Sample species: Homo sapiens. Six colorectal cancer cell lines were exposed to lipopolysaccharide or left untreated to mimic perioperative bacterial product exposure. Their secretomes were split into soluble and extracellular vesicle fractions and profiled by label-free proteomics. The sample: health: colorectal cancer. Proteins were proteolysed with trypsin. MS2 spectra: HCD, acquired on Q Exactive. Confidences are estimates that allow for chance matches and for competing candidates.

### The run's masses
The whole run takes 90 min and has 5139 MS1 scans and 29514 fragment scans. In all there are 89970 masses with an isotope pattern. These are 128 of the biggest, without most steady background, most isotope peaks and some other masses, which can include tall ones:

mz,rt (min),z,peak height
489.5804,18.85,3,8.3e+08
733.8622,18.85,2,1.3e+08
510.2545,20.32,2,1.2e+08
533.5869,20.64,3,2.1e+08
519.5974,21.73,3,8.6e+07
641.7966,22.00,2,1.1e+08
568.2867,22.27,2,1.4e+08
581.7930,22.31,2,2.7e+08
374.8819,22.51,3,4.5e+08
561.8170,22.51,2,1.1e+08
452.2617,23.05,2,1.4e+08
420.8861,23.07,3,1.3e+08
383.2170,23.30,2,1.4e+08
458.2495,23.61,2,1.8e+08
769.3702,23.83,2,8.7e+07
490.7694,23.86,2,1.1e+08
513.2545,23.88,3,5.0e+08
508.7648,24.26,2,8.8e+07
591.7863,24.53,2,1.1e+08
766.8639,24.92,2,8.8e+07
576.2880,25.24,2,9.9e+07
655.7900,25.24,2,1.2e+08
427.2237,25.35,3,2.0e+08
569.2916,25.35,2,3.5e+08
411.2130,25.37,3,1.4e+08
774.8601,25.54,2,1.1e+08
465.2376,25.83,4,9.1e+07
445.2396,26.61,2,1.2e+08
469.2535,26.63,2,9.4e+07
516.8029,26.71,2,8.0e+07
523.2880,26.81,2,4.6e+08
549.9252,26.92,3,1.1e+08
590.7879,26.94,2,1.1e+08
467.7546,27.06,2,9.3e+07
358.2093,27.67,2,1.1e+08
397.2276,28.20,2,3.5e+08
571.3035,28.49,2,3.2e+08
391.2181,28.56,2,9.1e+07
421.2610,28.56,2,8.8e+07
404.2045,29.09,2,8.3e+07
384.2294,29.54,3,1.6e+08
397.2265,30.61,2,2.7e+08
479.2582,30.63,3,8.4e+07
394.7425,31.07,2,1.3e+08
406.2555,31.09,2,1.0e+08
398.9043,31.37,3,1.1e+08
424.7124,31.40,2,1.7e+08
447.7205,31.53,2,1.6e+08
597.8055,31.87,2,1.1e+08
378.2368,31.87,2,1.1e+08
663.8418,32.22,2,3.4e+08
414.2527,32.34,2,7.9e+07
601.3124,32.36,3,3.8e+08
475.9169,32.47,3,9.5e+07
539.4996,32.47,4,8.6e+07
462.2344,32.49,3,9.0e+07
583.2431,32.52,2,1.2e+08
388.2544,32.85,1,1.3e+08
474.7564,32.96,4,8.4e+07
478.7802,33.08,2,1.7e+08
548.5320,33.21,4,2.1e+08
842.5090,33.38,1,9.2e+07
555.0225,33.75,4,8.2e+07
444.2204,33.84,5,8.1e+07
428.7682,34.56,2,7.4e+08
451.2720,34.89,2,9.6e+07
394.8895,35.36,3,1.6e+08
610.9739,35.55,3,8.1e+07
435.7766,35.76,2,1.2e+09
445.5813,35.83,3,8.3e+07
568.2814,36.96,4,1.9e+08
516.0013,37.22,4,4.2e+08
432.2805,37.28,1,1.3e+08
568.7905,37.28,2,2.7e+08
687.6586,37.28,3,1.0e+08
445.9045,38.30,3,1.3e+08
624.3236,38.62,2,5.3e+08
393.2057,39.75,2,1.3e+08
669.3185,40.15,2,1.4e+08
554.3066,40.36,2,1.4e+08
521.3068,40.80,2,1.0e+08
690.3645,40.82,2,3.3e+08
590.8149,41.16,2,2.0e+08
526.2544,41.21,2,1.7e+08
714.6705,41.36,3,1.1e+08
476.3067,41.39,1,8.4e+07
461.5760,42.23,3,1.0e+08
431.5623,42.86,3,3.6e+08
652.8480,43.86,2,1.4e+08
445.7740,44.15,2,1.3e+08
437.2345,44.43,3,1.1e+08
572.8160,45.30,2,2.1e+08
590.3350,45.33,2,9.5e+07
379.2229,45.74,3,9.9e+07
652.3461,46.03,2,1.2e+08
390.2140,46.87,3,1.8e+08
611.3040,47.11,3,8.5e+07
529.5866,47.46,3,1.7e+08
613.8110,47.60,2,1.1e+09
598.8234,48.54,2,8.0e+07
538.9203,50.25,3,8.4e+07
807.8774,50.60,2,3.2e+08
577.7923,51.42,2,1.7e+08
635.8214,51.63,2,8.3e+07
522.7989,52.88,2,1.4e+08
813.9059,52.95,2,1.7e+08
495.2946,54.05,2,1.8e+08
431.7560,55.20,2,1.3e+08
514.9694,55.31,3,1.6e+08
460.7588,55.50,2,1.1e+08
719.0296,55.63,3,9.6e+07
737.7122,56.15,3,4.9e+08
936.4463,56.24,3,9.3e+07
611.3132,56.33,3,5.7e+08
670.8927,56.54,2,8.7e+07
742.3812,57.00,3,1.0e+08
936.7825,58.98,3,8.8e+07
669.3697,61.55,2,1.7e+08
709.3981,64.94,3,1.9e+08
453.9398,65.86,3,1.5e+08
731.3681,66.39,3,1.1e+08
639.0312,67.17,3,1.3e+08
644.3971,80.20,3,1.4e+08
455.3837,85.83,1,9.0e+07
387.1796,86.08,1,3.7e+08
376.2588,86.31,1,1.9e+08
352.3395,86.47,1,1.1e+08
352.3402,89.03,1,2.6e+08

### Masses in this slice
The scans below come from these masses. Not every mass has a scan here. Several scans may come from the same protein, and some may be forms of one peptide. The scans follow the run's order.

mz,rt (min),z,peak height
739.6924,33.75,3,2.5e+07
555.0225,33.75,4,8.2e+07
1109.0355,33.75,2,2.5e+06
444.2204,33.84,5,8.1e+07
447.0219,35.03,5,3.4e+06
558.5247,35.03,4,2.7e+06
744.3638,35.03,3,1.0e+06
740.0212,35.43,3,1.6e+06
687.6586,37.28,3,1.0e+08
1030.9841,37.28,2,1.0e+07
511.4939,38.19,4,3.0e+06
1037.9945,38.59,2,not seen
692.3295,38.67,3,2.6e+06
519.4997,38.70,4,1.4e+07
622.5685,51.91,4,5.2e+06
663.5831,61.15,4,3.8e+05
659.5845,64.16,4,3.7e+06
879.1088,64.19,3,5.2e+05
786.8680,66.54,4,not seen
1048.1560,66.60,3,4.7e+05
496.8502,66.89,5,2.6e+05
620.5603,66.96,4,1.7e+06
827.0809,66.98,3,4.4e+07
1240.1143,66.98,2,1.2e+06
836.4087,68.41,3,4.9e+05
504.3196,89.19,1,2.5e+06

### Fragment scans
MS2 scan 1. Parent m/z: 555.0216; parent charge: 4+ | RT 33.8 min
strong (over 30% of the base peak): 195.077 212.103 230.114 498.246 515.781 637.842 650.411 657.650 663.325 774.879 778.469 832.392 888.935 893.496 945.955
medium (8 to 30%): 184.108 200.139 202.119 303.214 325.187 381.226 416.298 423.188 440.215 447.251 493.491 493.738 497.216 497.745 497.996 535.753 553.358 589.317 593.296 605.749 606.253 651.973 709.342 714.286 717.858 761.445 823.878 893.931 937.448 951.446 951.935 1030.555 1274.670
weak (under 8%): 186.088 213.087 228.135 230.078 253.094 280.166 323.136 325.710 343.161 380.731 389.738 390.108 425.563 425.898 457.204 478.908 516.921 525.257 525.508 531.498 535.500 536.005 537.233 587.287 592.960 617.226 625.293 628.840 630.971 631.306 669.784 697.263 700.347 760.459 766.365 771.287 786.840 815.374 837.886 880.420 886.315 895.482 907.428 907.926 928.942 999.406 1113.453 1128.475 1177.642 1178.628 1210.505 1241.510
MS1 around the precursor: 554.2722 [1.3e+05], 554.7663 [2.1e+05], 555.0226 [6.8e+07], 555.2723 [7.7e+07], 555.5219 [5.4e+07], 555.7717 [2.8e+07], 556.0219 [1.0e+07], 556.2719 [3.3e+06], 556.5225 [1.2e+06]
Peptide call: TQPNLDNC(cam)PFHDQPHLKR [0.99]
From: Cystatin-C (CST3, P01034)
Explained peaks:
| m/z | ion |
|---|---|
| 200.139 | y3-NH3++ |
| 202.119 | a2+ |
| 212.103 | b2-H2O+ |
| 213.087 | b2-NH3+ |
| 228.135 | int. NL |
| 230.078 | int. DN |
| 230.114 | b2+ |
| 253.094 | int. HD |
| 303.214 | y2+ |
| 325.187 | int. PNL |
| 325.710 | y5++ |
| 343.161 | int. NLD |
| 381.226 | y6-NH3++ |
| 389.738 | y6++ |
| 390.108 | int. DNC(cam) |
| 416.298 | y3+ |
| 425.563 | y10+++ |
| 440.215 | int. PNLD |
| 447.251 | y7++ |
| 457.204 | int. NLDN |
| 478.908 | y11+++ |
| 497.216 | int. PFHD |
| 497.745 | y16++++ |
| 497.996 | y16++++ isotope |
| 498.246 | y16++++ 2nd isotope |
| 515.781 | y8++ |
| 516.921 | y12+++ |
| 553.358 | y4+ |
| 589.317 | y9++ |
| 592.960 | y14+++ |
| 593.296 | y14+++ isotope |
| 628.840 | y10-H2O++ |
| 630.971 | y15+++ |
| 631.306 | y15+++ isotope |
| 637.842 | y10++ |
| 650.411 | y5+ |
| 663.325 | y16+++ |
| 709.342 | y11-NH3++ |
| 714.286 | int. PNLDNC(cam) |
| 717.858 | y11++ |
| 761.445 | y6-NH3+ |
| 766.365 | y12-NH3++ |
| 774.879 | y12++ |
| 778.469 | y6+ |
| 823.878 | y13-NH3++ |
| 832.392 | y13++ |
| 880.420 | y14-NH3++ |
| 888.935 | y14++ |
| 893.496 | y7+ |
| 937.448 | y15-NH3++ |
| 945.955 | y15++ |
| 1030.555 | y8+ |
| 1274.670 | y10+ |

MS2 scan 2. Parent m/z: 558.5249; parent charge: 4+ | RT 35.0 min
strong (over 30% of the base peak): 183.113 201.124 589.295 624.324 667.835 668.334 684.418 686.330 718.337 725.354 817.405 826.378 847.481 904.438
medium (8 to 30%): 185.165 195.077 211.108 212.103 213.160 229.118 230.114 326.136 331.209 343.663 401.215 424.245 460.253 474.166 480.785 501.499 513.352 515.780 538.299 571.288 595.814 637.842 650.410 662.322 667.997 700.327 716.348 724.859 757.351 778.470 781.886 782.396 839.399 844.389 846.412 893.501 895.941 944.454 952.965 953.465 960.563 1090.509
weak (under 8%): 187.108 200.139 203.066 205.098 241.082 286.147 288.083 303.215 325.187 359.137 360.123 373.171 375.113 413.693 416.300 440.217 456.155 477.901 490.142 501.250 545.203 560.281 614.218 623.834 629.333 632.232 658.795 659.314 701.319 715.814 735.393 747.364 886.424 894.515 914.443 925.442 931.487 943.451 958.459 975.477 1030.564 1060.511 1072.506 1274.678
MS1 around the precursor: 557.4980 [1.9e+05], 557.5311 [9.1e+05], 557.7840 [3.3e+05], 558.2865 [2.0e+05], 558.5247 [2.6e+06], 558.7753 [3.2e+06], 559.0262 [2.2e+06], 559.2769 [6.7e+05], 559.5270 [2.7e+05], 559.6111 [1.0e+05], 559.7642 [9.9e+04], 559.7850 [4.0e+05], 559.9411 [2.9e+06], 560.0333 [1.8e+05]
Against scan 1, this peptide measures about 14.01 Da heavier. Shared peaks include that scan's y3+, y5+, y6+, y7+, y8+, y8++, y10+ and y10++. Shifted by that mass, divided by the ion's charge: that scan's y11++ to 724.859, y12++ to 781.886, y13++ to 839.399, y14++ to 895.941, y15++ to 952.965.
Peptide call: TQPNLDNC(pam)PFHDQPHLKR [0.90]
From: Cystatin-C (CST3, P01034)
Explained peaks:
| m/z | ion |
|---|---|
| 200.139 | y3-NH3++ |
| 212.103 | b2-H2O+ |
| 230.114 | b2+ |
| 303.215 | y2+ |
| 325.187 | int. PNL |
| 416.300 | y3+ |
| 440.217 | int. PNLD |
| 501.250 | y16++++ |
| 501.499 | y16++++ isotope |
| 515.780 | y8++ |
| 629.333 | y10-NH3++ |
| 637.842 | y10++ |
| 650.410 | y5+ |
| 667.997 | y16+++ |
| 668.334 | y16+++ isotope |
| 686.330 | b17+++ |
| 716.348 | y11-NH3++ |
| 724.859 | y11++ |
| 778.470 | y6+ |
| 781.886 | y12++ |
| 839.399 | y13++ |
| 893.501 | y7+ |
| 895.941 | y14++ |
| 944.454 | y15-NH3++ |
| 952.965 | y15++ |
| 953.465 | y15++ isotope |
| 1030.564 | y8+ |
| 1274.678 | y10+ |

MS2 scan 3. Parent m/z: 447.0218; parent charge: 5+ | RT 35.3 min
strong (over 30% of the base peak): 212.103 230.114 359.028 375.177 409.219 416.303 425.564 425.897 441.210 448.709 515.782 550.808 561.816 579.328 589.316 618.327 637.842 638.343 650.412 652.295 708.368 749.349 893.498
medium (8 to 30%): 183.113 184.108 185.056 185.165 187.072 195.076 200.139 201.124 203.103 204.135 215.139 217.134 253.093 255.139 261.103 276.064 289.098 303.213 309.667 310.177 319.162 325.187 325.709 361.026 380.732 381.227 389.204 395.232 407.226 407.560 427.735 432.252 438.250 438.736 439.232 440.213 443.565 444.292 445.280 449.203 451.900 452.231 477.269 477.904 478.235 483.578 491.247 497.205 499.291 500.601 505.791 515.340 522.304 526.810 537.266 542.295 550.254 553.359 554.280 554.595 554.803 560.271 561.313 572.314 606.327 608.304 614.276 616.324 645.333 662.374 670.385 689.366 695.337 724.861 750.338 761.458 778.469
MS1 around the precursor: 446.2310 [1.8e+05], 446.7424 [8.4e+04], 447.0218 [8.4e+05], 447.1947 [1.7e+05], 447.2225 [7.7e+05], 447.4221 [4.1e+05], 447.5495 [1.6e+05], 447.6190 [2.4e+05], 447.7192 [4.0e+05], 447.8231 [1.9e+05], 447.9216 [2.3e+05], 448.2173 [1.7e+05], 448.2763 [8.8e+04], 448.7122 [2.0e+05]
Same neutral mass as scan 2, in a different charge state and at about the same time. The peaks in common include scan 2's y2+, y3+, y5+, y6+, y7+, y8++, y10++ and y11++.
Peptide call: TQPNLDNC(pam)PFHDQPHLKR [0.90]
From: Cystatin-C (CST3, P01034)
Explained peaks:
| m/z | ion |
|---|---|
| 200.139 | y3-NH3++ |
| 212.103 | b2-H2O+ |
| 230.114 | b2+ |
| 303.213 | y2+ |
| 325.187 | int. PNL |
| 325.709 | y5++ |
| 381.227 | y6-NH3++ |
| 416.303 | y3+ |
| 425.564 | y10+++ |
| 425.897 | y10+++ isotope |
| 438.250 | y7-H2O++ |
| 438.736 | y7-NH3++ |
| 440.213 | int. PNLD |
| 441.210 | b4+ |
| 483.578 | y11+++ |
| 515.782 | y8++ |
| 537.266 | b5-NH3+ |
| 553.359 | y4+ |
| 589.316 | y9++ |
| 637.842 | y10++ |
| 638.343 | y10++ isotope |
| 650.412 | y5+ |
| 652.295 | b6-NH3+ |
| 724.861 | y11++ |
| 778.469 | y6+ |
| 893.498 | y7+ |

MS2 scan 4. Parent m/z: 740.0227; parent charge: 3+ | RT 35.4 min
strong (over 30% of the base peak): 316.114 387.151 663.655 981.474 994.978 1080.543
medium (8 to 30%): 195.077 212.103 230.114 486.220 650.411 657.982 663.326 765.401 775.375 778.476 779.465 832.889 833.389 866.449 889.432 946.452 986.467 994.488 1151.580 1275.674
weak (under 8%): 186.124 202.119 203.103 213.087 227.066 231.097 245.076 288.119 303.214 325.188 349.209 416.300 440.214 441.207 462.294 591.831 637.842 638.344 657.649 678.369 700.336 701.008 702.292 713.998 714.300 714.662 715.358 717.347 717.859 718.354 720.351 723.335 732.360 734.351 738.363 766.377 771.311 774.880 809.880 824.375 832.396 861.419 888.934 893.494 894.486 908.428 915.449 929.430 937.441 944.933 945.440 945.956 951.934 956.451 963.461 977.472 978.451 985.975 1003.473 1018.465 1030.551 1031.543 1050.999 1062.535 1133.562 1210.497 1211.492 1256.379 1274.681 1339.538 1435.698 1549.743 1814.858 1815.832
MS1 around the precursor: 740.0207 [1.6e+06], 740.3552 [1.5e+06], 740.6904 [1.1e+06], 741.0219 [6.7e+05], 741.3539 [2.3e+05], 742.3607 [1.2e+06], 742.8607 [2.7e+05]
Against scan 1, this peptide measures about 0.99 Da heavier. The peaks in common include that scan's b2+, y2+, y3+ and y5+. Moved by the same mass, divided by the ion's charge: that scan's y6+ to 779.465, y7+ to 894.486, y8+ to 1031.543, y10+ to 1275.674, y10++ to 638.344.
Peptide call: TQPNLDNC(cam)PFHDQ(deam)PHLKR [0.65] / TQPNLDN(deam)C(cam)PFHDQPHLKR [0.25]
From: Cystatin-C (CST3, P01034)
Explained peaks, taking the likeliest candidate:
| m/z | ion |
|---|---|
| 202.119 | a2+ |
| 212.103 | b2-H2O+ |
| 213.087 | b2-NH3+ |
| 230.114 | b2+ |
| 303.214 | y2+ |
| 325.188 | int. PNL |
| 416.300 | y3+ |
| 440.214 | int. PNLD |
| 441.207 | b4+ |
| 638.344 | y10++ |
| 650.411 | y5+ |
| 663.655 | y16+++ |
| 718.354 | y11++ |
| 734.351 | precursor-NH3+++ |
| 766.377 | y12-H2O++ |
| 775.375 | y12++ |
| 779.465 | y6+ |
| 824.375 | y13-NH3++ |
| 832.889 | y13++ |
| 833.389 | y13++ isotope |
| 889.432 | y14++ |
| 894.486 | y7+ |
| 937.441 | y15-H2O++ |
| 946.452 | y15++ |
| 985.975 | y16-H2O++ |
| 986.467 | y16-NH3++ |
| 994.978 | y16++ |
| 1031.543 | y8+ |
| 1275.674 | y10+ |
| 1435.698 | y11+ |
| 1549.743 | y12+ |

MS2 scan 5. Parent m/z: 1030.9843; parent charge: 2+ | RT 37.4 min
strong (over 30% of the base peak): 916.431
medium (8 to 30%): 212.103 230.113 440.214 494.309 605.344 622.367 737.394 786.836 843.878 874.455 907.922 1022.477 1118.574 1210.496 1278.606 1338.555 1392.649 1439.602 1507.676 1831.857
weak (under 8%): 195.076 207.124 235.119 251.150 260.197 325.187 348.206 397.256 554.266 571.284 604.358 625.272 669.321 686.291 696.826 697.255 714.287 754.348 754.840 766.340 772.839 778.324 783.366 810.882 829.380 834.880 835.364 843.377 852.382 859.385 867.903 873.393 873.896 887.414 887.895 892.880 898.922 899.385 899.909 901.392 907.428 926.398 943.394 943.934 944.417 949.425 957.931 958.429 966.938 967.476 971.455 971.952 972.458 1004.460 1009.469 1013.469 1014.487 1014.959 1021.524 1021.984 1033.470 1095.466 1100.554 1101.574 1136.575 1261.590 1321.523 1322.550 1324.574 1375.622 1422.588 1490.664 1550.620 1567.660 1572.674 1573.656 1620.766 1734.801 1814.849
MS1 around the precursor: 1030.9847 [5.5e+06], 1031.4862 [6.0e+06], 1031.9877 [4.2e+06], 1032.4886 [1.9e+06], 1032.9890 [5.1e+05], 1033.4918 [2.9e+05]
Relative to scan 1, this peptide measures about 156.10 Da lighter. Recurring here: scan 1's b2+. Shifted by that mass: scan 1's y3+ to 260.197 (y2+ here), y4+ to 397.256 (y3+ here), y5+ to 494.309 (y4+ here), y6+ to 622.367 (y5+ here), y7+ to 737.394 (y6+ here).
Peptide call: TQPNLDNC(cam)PFHDQPHLK [0.99]
From: Cystatin-C (CST3, P01034)
Explained peaks:
| m/z | ion |
|---|---|
| 207.124 | int. PH-CO |
| 212.103 | b2-H2O+ |
| 230.113 | b2+ |
| 235.119 | int. PH |
| 251.150 | int. HL |
| 260.197 | y2+ |
| 325.187 | int. PNL |
| 348.206 | int. PHL |
| 397.256 | y3+ |
| 440.214 | int. PNLD |
| 494.309 | y4+ |
| 605.344 | y5-NH3+ |
| 622.367 | y5+ |
| 625.272 | int. PFHDQ |
| 669.321 | b6+ |
| 696.826 | y11++ |
| 714.287 | int. PNLDNC(cam) |
| 737.394 | y6+ |
| 754.348 | y12++ |
| 766.340 | b7-NH3+ |
| 783.366 | b7+ |
| 810.882 | y13++ |
| 859.385 | y14-NH3++ |
| 867.903 | y14++ |
| 874.455 | y7+ |
| 892.880 | b15-NH3++ |
| 901.392 | b15++ |
| 907.428 | y15-H2O++ |
| 907.922 | y15-NH3++ |
| 916.431 | y15++ |
| 943.394 | b8+ |
| 949.425 | b16-NH3++ |
| 957.931 | b16++ |
| 958.429 | b16++ isotope |
| 971.455 | y16-H2O++ |
| 971.952 | y16-NH3++ |
| 972.458 | y16-NH3++ isotope |
| 1021.524 | y8+ |
| 1021.984 | precursor-H2O++ |
| 1022.477 | precursor-NH3++ |
| 1100.554 | y9-H2O+ |
| 1118.574 | y9+ |
| 1261.590 | y10-NH3+ |
| 1278.606 | y10+ |
| 1324.574 | b11+ |
| 1375.622 | y11-NH3+ |
| 1392.649 | y11+ |
| 1422.588 | b12-NH3+ |
| 1439.602 | b12+ |
| 1507.676 | y12+ |
| 1550.620 | b13-NH3+ |
| 1567.660 | b13+ |
| 1620.766 | y13+ |
| 1734.801 | y14+ |
| 1831.857 | y15+ |

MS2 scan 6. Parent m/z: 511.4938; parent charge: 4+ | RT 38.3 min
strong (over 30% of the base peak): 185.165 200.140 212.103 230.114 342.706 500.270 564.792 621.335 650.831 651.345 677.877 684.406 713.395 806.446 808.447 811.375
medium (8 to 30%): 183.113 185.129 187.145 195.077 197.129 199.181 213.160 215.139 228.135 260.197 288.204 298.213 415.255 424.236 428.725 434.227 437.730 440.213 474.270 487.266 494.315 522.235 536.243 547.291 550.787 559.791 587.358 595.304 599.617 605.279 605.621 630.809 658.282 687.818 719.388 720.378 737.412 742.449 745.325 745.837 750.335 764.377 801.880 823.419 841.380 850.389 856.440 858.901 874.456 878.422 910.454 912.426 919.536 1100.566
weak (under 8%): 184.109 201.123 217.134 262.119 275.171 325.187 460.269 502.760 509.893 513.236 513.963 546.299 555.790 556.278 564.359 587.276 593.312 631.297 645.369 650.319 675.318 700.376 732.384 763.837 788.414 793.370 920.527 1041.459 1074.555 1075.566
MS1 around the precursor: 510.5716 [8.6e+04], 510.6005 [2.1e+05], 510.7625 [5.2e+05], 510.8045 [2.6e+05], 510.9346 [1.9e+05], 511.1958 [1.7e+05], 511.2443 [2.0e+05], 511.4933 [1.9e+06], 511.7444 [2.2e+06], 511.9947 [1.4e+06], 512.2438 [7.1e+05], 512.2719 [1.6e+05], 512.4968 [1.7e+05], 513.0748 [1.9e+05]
Peptide call: none found

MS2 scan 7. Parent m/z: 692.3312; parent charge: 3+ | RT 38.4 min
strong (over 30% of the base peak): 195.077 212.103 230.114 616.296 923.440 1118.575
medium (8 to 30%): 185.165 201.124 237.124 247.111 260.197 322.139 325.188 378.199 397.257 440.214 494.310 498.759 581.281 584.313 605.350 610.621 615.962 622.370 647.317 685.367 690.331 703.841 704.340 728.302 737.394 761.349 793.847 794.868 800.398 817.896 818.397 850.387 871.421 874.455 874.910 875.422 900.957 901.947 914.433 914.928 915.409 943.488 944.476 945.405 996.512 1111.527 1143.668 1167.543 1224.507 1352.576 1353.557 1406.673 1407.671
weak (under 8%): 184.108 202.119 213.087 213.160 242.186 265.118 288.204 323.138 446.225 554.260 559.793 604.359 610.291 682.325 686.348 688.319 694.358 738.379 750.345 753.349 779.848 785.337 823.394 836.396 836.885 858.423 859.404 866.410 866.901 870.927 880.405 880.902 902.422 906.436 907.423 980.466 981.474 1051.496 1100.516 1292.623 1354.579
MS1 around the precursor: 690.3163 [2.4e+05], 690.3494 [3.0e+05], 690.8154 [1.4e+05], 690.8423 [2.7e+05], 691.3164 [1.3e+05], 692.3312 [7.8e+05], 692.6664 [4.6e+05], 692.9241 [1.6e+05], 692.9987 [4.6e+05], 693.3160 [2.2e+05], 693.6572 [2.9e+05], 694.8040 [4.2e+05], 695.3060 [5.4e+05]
Compared with scan 5, the neutral mass is about 14.02 Da heavier. Recurring here: that scan's b2+, y2+, y3+, y4+, y5+, y6+, y7+ and y9+. Moved by the same mass, divided by the ion's charge: that scan's y10+ to 1292.623, y11+ to 1406.673, y11++ to 703.841, y12++ to 761.349, y13++ to 817.896.
Peptide call: TQPNLDNC(pam)PFHDQPHLK [0.90]
From: Cystatin-C (CST3, P01034)
Explained peaks:
| m/z | ion |
|---|---|
| 202.119 | a2+ |
| 212.103 | b2-H2O+ |
| 213.087 | b2-NH3+ |
| 230.114 | b2+ |
| 242.186 | y2-H2O+ |
| 260.197 | y2+ |
| 325.188 | int. PNL |
| 397.257 | y3+ |
| 440.214 | int. PNLD |
| 494.310 | y4+ |
| 554.260 | int. PNLDN |
| 559.793 | y9++ |
| 605.350 | y5-NH3+ |
| 615.962 | y15+++ |
| 616.296 | y15+++ isotope |
| 622.370 | y5+ |
| 703.841 | y11++ |
| 704.340 | y11++ isotope |
| 728.302 | int. PNLDNC(pam) |
| 737.394 | y6+ |
| 761.349 | y12++ |
| 817.896 | y13++ |
| 818.397 | y13++ isotope |
| 866.410 | y14-NH3++ |
| 874.455 | y7+ |
| 874.910 | y14++ |
| 914.433 | y15-H2O++ |
| 914.928 | y15-NH3++ |
| 923.440 | y15++ |
| 1118.575 | y9+ |
| 1292.623 | y10+ |
| 1406.673 | y11+ |
| 1407.671 | y11+ isotope |

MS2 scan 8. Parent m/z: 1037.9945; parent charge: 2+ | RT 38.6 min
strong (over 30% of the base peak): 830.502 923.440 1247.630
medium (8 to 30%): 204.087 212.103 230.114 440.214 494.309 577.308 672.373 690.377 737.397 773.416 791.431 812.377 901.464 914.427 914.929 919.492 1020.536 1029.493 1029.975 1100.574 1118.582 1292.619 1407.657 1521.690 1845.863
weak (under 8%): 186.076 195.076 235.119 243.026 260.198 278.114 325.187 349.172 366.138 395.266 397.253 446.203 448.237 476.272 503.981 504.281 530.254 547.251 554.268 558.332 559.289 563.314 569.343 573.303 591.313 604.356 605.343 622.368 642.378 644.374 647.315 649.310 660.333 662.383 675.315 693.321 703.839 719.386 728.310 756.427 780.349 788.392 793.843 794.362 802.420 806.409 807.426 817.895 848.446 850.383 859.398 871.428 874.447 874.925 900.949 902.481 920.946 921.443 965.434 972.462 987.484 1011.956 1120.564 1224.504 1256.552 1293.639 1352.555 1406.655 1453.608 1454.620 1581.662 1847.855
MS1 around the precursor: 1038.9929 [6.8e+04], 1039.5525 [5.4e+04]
Same neutral mass as scan 7, at another charge and at about the same time. Shared peaks include that scan's y7+, y9+, y10+, y11+, y11++, y13++, y14++ and y15++.
Peptide call: TQPNLDNC(pam)PFHDQPHLK [0.90]
From: Cystatin-C (CST3, P01034)
Explained peaks:
| m/z | ion |
|---|---|
| 212.103 | b2-H2O+ |
| 230.114 | b2+ |
| 260.198 | y2+ |
| 325.187 | int. PNL |
| 397.253 | y3+ |
| 440.214 | int. PNLD |
| 494.309 | y4+ |
| 605.343 | y5-NH3+ |
| 622.368 | y5+ |
| 703.839 | y11++ |
| 719.386 | y6-H2O+ |
| 737.397 | y6+ |
| 817.895 | y13++ |
| 874.447 | y7+ |
| 874.925 | y14++ |
| 914.427 | y15-H2O++ |
| 914.929 | y15-NH3++ |
| 923.440 | y15++ |
| 987.484 | y16++ |
| 1029.493 | precursor-NH3++ |
| 1100.574 | y9-H2O+ |
| 1118.582 | y9+ |
| 1292.619 | y10+ |
| 1406.655 | y11+ |
| 1407.657 | y11+ isotope |
| 1453.608 | b12+ |
| 1521.690 | y12+ |
| 1581.662 | b13+ |
| 1845.863 | y15+ |

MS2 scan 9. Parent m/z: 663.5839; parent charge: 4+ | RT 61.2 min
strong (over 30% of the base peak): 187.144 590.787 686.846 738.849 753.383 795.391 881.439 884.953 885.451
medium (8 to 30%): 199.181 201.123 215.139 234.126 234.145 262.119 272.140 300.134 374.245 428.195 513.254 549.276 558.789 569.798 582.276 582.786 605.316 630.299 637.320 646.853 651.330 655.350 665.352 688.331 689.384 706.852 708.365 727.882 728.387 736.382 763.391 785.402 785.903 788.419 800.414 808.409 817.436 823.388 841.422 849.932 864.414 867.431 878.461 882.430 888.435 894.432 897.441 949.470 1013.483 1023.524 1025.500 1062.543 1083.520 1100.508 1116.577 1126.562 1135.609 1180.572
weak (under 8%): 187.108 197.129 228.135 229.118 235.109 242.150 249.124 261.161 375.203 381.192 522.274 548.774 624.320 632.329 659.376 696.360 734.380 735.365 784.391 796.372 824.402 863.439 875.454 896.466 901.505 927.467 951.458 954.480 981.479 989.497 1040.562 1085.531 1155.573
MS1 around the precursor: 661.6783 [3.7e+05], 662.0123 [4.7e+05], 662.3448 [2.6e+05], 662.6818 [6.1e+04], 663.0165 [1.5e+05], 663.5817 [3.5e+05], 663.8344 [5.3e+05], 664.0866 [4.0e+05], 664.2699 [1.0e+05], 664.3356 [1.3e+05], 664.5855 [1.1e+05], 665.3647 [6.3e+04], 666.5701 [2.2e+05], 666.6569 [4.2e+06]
Peptide call: RKAFC(cam)SFQIYAVPW(ox)QGTM(ox)TLSK [0.75]
From: Cystatin-C (CST3, P01034), if the peptide is right
Explained peaks:
| m/z | ion |
|---|---|
| 234.145 | y2+ |
| 428.195 | int. PW(ox)Q |
| 513.254 | b8++ |
| 558.789 | y10-CH4SO++ |
| 569.798 | b9++ |
| 582.276 | y10-NH3++ |
| 590.787 | y10++ |
| 651.330 | b10++ |
| 686.846 | b11++ |
| 689.384 | y7-CH4SO+ |
| 696.360 | y6+ |
| 736.382 | b12++ |
| 753.383 | y7+ |
| 863.439 | y8-H2O+ |
| 864.414 | y8-NH3+ |
| 881.439 | y8+ |
| 897.441 | b7+ |
| 1025.500 | b8+ |
| 1083.520 | y9+ |
| 1116.577 | y10-CH4SO+ |
| 1180.572 | y10+ |

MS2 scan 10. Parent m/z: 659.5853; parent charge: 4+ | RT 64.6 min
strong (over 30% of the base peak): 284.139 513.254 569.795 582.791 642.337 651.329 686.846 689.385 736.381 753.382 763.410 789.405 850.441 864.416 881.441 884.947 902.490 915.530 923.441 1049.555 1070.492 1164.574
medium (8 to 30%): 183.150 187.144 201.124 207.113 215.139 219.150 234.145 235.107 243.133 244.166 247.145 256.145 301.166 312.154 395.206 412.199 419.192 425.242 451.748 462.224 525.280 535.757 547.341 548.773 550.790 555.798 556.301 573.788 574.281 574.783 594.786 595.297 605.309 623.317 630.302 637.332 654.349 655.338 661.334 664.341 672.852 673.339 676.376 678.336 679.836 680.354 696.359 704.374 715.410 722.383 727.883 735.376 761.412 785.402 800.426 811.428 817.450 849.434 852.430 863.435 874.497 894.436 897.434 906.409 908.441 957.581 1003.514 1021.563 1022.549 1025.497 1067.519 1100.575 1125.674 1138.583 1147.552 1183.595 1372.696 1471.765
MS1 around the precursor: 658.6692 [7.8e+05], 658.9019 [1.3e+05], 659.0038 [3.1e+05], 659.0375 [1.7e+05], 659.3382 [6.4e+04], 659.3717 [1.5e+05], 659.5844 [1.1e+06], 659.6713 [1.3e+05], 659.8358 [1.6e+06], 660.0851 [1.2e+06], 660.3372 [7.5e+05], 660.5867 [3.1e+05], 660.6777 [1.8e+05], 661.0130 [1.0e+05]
Peptide call: RKAFC(cam)SFQIYAVPWQGTM(ox)TLSK [0.99]
From: Cystatin-C (CST3, P01034)
Explained peaks:
| m/z | ion |
|---|---|
| 234.145 | y2+ |
| 412.199 | int. PWQ |
| 513.254 | b8++ |
| 550.790 | y10-CH4SO++ |
| 569.795 | b9++ |
| 573.788 | y10-H2O++ |
| 574.281 | y10-NH3++ |
| 574.783 | y10-NH3++ isotope |
| 582.791 | y10++ |
| 623.317 | y11-H2O++ |
| 651.329 | b10++ |
| 686.846 | b11++ |
| 689.385 | y7-CH4SO+ |
| 696.359 | y6+ |
| 735.376 | y7-H2O+ |
| 736.381 | b12++ |
| 753.382 | y7+ |
| 863.435 | y8-H2O+ |
| 864.416 | y8-NH3+ |
| 881.441 | y8+ |
| 897.434 | b7+ |
| 1025.497 | b8+ |
| 1067.519 | y9+ |
| 1100.575 | y10-CH4SO+ |
| 1138.583 | b9+ |
| 1147.552 | y10-NH3+ |
| 1164.574 | y10+ |
| 1372.696 | b11+ |
| 1471.765 | b12+ |
Another precursor seems to contribute: RPPSGFFLFC(cam)SEFRPK [z=3] - y2+ 244.166, b6+ 642.337, y5+ 676.376, y6+ 763.410, b7+ 789.405, b8+ 902.490, y7+ 923.441, b9+ 1049.555, y9+ 1183.595

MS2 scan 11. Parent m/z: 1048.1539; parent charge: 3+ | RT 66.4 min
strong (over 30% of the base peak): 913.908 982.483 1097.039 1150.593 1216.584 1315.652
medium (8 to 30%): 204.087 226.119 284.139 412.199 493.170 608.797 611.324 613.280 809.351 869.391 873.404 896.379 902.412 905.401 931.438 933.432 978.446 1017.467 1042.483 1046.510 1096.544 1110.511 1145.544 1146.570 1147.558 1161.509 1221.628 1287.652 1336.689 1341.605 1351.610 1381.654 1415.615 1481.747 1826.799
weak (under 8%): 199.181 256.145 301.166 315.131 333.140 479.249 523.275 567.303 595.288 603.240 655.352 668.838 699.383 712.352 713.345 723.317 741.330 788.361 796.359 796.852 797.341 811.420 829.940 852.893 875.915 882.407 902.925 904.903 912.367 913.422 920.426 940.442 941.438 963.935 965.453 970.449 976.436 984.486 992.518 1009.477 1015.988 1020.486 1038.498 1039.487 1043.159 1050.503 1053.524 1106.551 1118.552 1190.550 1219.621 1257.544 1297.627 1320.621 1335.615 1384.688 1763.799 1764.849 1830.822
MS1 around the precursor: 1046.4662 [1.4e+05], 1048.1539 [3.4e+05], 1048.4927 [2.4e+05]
Peptide call: KAFC(cam)SFQIYAVPWQGTM(ox)TLSKSTC(cam)QDA with an M+1 precursor [0.99]
From: Cystatin-C (CST3, P01034)
Explained peaks:
| m/z | ion |
|---|---|
| 256.145 | int. PW-CO |
| 284.139 | int. PW |
| 315.131 | y3-H2O+ |
| 333.140 | y3+ |
| 412.199 | int. PWQ |
| 493.170 | y4+ |
| 608.797 | b10++ |
| 809.351 | y7+ |
| 869.391 | b7+ |
| 896.379 | y8+ |
| 904.903 | y16-H2O++ |
| 905.401 | y16-NH3++ |
| 913.908 | y16++ |
| 965.453 | b8-NH3+ |
| 982.483 | b8+ |
| 1110.511 | y10+ |
| 1145.544 | b9+ |
| 1216.584 | b10+ |
| 1257.544 | y11+ |
| 1287.652 | a11+ |
| 1297.627 | b11-H2O+ |
| 1315.652 | b11+ |
| 1351.610 | y13-CH4SO+ |
| 1415.615 | y13+ |
| 1826.799 | y16+ |

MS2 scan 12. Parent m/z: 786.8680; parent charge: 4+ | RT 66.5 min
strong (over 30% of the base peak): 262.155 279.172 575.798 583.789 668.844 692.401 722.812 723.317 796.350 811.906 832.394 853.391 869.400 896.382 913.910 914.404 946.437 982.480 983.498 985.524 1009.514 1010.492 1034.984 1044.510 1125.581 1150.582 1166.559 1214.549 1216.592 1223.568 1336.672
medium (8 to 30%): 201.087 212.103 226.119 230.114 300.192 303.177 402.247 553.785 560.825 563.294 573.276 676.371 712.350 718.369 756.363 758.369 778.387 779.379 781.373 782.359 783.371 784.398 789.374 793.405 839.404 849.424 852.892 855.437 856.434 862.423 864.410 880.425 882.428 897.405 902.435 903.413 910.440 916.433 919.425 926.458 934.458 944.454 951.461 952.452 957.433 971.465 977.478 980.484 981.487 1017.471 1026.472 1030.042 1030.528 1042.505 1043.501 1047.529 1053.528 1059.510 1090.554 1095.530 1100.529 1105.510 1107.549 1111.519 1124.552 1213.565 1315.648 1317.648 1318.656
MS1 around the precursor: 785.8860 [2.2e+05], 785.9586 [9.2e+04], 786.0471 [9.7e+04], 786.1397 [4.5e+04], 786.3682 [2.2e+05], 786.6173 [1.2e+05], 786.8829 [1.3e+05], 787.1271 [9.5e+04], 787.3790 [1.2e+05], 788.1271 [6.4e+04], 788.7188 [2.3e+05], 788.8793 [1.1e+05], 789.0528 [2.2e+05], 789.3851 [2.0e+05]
Peptide call: KAFC(cam)SFQIYAVPWQGTM(ox)TLSKSTC(cam)QDA with an M+3 precursor [0.45] / KAFC(cam)SFQIYAVPW(ox)QGTMTLSKSTC(cam)QDA with an M+3 precursor [0.10]
From: Cystatin-C (CST3, P01034), if the peptide is right
Explained peaks, taking the likeliest candidate:
| m/z | ion |
|---|---|
| 573.276 | b9++ |
| 723.317 | b6-H2O+ |
| 869.400 | b7+ |
| 896.382 | y8+ |
| 913.910 | y16++ |
| 914.404 | y16++ isotope |
| 934.458 | b16-NH3++ |
| 982.480 | b8+ |
| 1216.592 | b10+ |
| 1315.648 | b11+ |

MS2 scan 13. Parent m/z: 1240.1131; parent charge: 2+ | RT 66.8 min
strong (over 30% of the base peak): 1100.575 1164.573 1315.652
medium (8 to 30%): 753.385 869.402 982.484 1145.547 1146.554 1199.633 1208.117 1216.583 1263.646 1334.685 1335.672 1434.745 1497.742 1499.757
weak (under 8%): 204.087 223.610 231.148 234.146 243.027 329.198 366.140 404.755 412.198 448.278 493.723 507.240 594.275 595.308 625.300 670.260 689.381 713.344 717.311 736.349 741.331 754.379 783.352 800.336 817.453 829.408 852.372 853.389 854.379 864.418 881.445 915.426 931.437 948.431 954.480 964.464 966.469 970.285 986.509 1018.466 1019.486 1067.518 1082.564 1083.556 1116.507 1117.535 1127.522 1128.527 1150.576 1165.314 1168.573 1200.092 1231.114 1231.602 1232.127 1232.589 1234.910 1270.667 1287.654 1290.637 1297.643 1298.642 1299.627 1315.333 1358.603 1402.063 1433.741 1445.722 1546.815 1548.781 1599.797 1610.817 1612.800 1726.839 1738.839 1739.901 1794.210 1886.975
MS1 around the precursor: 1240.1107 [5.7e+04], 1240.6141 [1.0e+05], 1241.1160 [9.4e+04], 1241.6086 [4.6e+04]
Against scan 10, the neutral mass is about 156.10 Da lighter. Shared peaks include scan 10's y2+, y7+, y8+, y9+ and y10+. Shifted by that mass: that scan's b7+ to 741.331 (b6+ here), b8+ to 869.402 (b7+ here), b9+ to 982.484 (b8+ here), b11+ to 1216.583 (b10+ here), b12+ to 1315.652 (b11+ here).
Peptide call: KAFC(cam)SFQIYAVPWQGTM(ox)TLSK [0.99]
From: Cystatin-C (CST3, P01034)
Explained peaks:
| m/z | ion |
|---|---|
| 234.146 | y2+ |
| 329.198 | b3-H2O+ |
| 412.198 | int. PWQ |
| 448.278 | y4+ |
| 507.240 | b4+ |
| 594.275 | b5+ |
| 595.308 | y5+ |
| 689.381 | y7-CH4SO+ |
| 713.344 | a6+ |
| 736.349 | y7-NH3+ |
| 741.331 | b6+ |
| 753.385 | y7+ |
| 852.372 | b7-NH3+ |
| 864.418 | y8-NH3+ |
| 869.402 | b7+ |
| 881.445 | y8+ |
| 964.464 | b8-H2O+ |
| 982.484 | b8+ |
| 1067.518 | y9+ |
| 1100.575 | y10-CH4SO+ |
| 1127.522 | b9-H2O+ |
| 1128.527 | b9-NH3+ |
| 1145.547 | b9+ |
| 1146.554 | y10-H2O+ |
| 1164.573 | y10+ |
| 1208.117 | precursor-CH4SO++ |
| 1216.583 | b10+ |
| 1231.114 | precursor-H2O++ |
| 1231.602 | precursor-NH3++ |
| 1263.646 | y11+ |
| 1287.654 | a11+ |
| 1297.643 | b11-H2O+ |
| 1298.642 | b11-NH3+ |
| 1315.652 | b11+ |
| 1334.685 | y12+ |
| 1433.741 | y13-CH4SO+ |
| 1434.745 | y13-CH4SO+ isotope |
| 1497.742 | y13+ |
| 1610.817 | y14+ |
| 1726.839 | b14+ |

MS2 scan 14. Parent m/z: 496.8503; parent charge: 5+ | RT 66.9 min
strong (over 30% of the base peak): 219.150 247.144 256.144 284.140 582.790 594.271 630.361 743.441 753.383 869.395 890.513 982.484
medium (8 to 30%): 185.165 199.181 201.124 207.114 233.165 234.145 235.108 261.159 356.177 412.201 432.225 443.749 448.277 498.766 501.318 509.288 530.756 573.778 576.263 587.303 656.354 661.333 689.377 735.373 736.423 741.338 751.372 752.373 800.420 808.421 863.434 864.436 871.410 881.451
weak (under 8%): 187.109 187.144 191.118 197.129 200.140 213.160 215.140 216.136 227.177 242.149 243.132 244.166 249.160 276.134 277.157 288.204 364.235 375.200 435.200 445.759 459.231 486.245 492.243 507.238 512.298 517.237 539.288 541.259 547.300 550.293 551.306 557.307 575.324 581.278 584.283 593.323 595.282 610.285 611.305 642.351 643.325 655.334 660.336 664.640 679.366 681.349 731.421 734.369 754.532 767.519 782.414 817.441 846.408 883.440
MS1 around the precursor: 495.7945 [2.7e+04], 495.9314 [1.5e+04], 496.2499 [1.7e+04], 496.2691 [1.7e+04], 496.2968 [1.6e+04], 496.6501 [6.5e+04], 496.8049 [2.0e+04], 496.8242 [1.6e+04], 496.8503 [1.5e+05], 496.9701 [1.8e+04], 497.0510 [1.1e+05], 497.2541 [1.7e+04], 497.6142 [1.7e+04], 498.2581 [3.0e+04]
Peptide call: KAFC(cam)SFQIYAVPWQGTM(ox)TLSK with an M+1 precursor [0.99]
From: Cystatin-C (CST3, P01034)
Explained peaks:
| m/z | ion |
|---|---|
| 200.140 | b2+ |
| 216.136 | y2-H2O+ |
| 234.145 | y2+ |
| 412.201 | int. PWQ |
| 435.200 | b7++ |
| 448.277 | y4+ |
| 507.238 | b4+ |
| 576.263 | b5-H2O+ |
| 582.790 | y10++ |
| 594.271 | b5+ |
| 735.373 | y7-H2O+ |
| 741.338 | b6+ |
| 753.383 | y7+ |
| 817.441 | y8-CH4SO+ |
| 863.434 | y8-H2O+ |
| 864.436 | y8-H2O+ isotope |
| 869.395 | b7+ |
| 982.484 | b8+ |

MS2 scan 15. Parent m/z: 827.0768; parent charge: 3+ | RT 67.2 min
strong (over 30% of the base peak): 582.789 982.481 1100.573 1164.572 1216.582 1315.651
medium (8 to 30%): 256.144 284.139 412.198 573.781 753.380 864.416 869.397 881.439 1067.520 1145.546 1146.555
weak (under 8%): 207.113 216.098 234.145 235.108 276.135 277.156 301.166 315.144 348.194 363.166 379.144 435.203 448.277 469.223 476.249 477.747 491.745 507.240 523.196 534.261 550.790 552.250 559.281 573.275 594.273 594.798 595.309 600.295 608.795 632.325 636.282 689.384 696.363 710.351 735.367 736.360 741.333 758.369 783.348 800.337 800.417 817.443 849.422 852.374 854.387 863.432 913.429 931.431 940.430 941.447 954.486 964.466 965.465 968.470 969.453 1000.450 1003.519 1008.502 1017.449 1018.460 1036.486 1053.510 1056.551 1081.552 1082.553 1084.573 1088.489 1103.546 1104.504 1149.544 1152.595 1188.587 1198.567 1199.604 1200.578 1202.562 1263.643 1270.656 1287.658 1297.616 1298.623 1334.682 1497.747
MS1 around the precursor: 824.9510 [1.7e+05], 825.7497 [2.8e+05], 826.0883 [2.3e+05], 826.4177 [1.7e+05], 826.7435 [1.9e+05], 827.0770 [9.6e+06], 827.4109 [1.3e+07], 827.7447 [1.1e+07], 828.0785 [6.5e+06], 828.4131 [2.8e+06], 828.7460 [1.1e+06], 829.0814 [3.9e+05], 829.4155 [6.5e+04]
The same neutral mass as scan 13, in a different charge state and at about the same time. Recurring here: that scan's y5+, y7+, y8+, y9+, y10+, y11+, y12+ and y13+.
Peptide call: KAFC(cam)SFQIYAVPWQGTM(ox)TLSK [0.99]
From: Cystatin-C (CST3, P01034)
Explained peaks:
| m/z | ion |
|---|---|
| 207.113 | int. SF-CO |
| 234.145 | y2+ |
| 235.108 | int. SF |
| 256.144 | int. PW-CO |
| 276.135 | int. FQ |
| 277.156 | int. IY |
| 284.139 | int. PW |
| 315.144 | int. WQ |
| 348.194 | int. IYA |
| 363.166 | int. SFQ |
| 379.144 | int. AFC(cam) |
| 412.198 | int. PWQ |
| 435.203 | b7++ |
| 448.277 | y4+ |
| 476.249 | int. SFQI |
| 491.745 | b8++ |
| 507.240 | b4+ |
| 523.196 | int. C(cam)SFQ |
| 534.261 | y9++ |
| 550.790 | y10-CH4SO++ |
| 573.275 | b9++ |
| 573.781 | y10-H2O++ |
| 582.789 | y10++ |
| 594.273 | b5+ |
| 595.309 | y5+ |
| 608.795 | b10++ |
| 632.325 | y11++ |
| 689.384 | y7-CH4SO+ |
| 696.363 | y6+ |
| 735.367 | y7-H2O+ |
| 736.360 | y7-NH3+ |
| 741.333 | b6+ |
| 753.380 | y7+ |
| 817.443 | y8-CH4SO+ |
| 852.374 | b7-NH3+ |
| 863.432 | y8-H2O+ |
| 864.416 | y8-NH3+ |
| 869.397 | b7+ |
| 881.439 | y8+ |
| 954.486 | a8+ |
| 964.466 | b8-H2O+ |
| 982.481 | b8+ |
| 1003.519 | y9-CH4SO+ |
| 1067.520 | y9+ |
| 1100.573 | y10-CH4SO+ |
| 1145.546 | b9+ |
| 1146.555 | y10-H2O+ |
| 1164.572 | y10+ |
| 1188.587 | a10+ |
| 1198.567 | b10-H2O+ |
| 1216.582 | b10+ |
| 1263.643 | y11+ |
| 1287.658 | a11+ |
| 1298.623 | b11-NH3+ |
| 1315.651 | b11+ |
| 1334.682 | y12+ |
| 1497.747 | y13+ |

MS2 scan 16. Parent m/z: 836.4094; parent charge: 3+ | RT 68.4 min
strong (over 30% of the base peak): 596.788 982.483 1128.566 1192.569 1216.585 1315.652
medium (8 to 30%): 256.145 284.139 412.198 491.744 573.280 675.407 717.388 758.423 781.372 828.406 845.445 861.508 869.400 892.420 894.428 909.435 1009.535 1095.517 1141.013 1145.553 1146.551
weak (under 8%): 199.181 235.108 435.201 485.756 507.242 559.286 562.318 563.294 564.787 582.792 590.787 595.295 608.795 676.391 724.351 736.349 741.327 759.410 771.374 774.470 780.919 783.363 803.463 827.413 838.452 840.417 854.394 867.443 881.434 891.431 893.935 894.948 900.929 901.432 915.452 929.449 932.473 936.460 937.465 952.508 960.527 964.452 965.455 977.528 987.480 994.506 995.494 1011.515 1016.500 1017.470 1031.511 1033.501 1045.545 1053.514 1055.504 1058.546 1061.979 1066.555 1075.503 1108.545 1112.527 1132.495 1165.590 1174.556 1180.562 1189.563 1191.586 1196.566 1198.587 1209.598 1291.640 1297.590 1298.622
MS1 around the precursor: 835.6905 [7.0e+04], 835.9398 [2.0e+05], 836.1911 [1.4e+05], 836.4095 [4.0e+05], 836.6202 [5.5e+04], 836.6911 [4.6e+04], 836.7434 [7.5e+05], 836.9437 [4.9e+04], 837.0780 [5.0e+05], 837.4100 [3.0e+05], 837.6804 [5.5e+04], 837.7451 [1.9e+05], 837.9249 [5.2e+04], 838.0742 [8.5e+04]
Peptide call: KAFC(cam)SFQIYAVPWQGTM(ox)TLS(fo)K [0.40] / KAFC(cam)SFQIYAVPWQGT(fo)M(ox)TLSK [0.25] / KAFC(cam)SFQIYAVPWQGTM(ox)T(fo)LSK [0.20]
From: Cystatin-C (CST3, P01034)
Explained peaks, taking the likeliest candidate:
| m/z | ion |
|---|---|
| 235.108 | int. SF |
| 256.145 | int. PW-CO |
| 284.139 | int. PW |
| 412.198 | int. PWQ |
| 435.201 | b7++ |
| 491.744 | b8++ |
| 507.242 | b4+ |
| 564.787 | y10-CH4SO++ |
| 573.280 | b9++ |
| 596.788 | y10++ |
| 608.795 | b10++ |
| 724.351 | y6+ |
| 781.372 | y7+ |
| 869.400 | b7+ |
| 891.431 | y8-H2O+ |
| 909.435 | y8+ |
| 965.455 | b8-NH3+ |
| 982.483 | b8+ |
| 1031.511 | y9-CH4SO+ |
| 1095.517 | y9+ |
| 1128.566 | y10-CH4SO+ |
| 1145.553 | b9+ |
| 1146.551 | b9+ isotope |
| 1174.556 | y10-H2O+ |
| 1192.569 | y10+ |
| 1198.587 | b10-H2O+ |
| 1216.585 | b10+ |
| 1291.640 | y11+ |
| 1298.622 | b11-NH3+ |
| 1315.652 | b11+ |

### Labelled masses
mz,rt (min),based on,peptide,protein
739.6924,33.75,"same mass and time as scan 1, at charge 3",TQPNLDNC(cam)PFHDQPHLKR,CST3
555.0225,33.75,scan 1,TQPNLDNC(cam)PFHDQPHLKR,CST3
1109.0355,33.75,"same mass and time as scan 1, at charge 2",TQPNLDNC(cam)PFHDQPHLKR,CST3
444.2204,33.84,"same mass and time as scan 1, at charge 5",TQPNLDNC(cam)PFHDQPHLKR,CST3
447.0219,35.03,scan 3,TQPNLDNC(pam)PFHDQPHLKR,CST3
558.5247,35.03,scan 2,TQPNLDNC(pam)PFHDQPHLKR,CST3
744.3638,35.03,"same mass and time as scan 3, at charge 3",TQPNLDNC(pam)PFHDQPHLKR,CST3
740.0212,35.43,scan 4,TQPNLDNC(cam)PFHDQ(deam)PHLKR (site uncertain),CST3
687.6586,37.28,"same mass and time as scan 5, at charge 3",TQPNLDNC(cam)PFHDQPHLK,CST3
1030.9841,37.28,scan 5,TQPNLDNC(cam)PFHDQPHLK,CST3
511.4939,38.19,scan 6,no label,-
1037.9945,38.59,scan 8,TQPNLDNC(pam)PFHDQPHLK,CST3
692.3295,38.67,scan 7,TQPNLDNC(pam)PFHDQPHLK,CST3
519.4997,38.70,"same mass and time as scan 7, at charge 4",TQPNLDNC(pam)PFHDQPHLK,CST3
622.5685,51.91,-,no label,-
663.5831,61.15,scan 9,RKAFC(cam)SFQIYAVPW(ox)QGTM(ox)TLSK (uncertain),"CST3, if the peptide is right"
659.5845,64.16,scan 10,RKAFC(cam)SFQIYAVPWQGTM(ox)TLSK,CST3
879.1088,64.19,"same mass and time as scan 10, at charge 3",RKAFC(cam)SFQIYAVPWQGTM(ox)TLSK,CST3
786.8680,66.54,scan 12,KAFC(cam)SFQIYAVPWQGTM(ox)TLSKSTC(cam)QDA with an M+3 precursor (only a guess),"CST3, if the peptide is right"
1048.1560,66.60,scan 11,KAFC(cam)SFQIYAVPWQGTM(ox)TLSKSTC(cam)QDA with an M+1 precursor,CST3
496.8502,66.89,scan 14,KAFC(cam)SFQIYAVPWQGTM(ox)TLSK with an M+1 precursor,CST3
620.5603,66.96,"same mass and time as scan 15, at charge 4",KAFC(cam)SFQIYAVPWQGTM(ox)TLSK,CST3
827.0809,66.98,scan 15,KAFC(cam)SFQIYAVPWQGTM(ox)TLSK,CST3
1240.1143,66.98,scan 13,KAFC(cam)SFQIYAVPWQGTM(ox)TLSK,CST3
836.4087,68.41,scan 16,KAFC(cam)SFQIYAVPWQGTM(ox)TLS(fo)K (site uncertain),CST3
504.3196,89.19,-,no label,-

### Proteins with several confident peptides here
- Scans 1, 2, 3, 4, 5, 7, 8, 10, 11, 13, 14, 15 and 16: 5 peptides of Cystatin-C (CST3, P01034). These scans cover residues 102-146 of its 146 residues. Scans 9 and 12 may belong here too.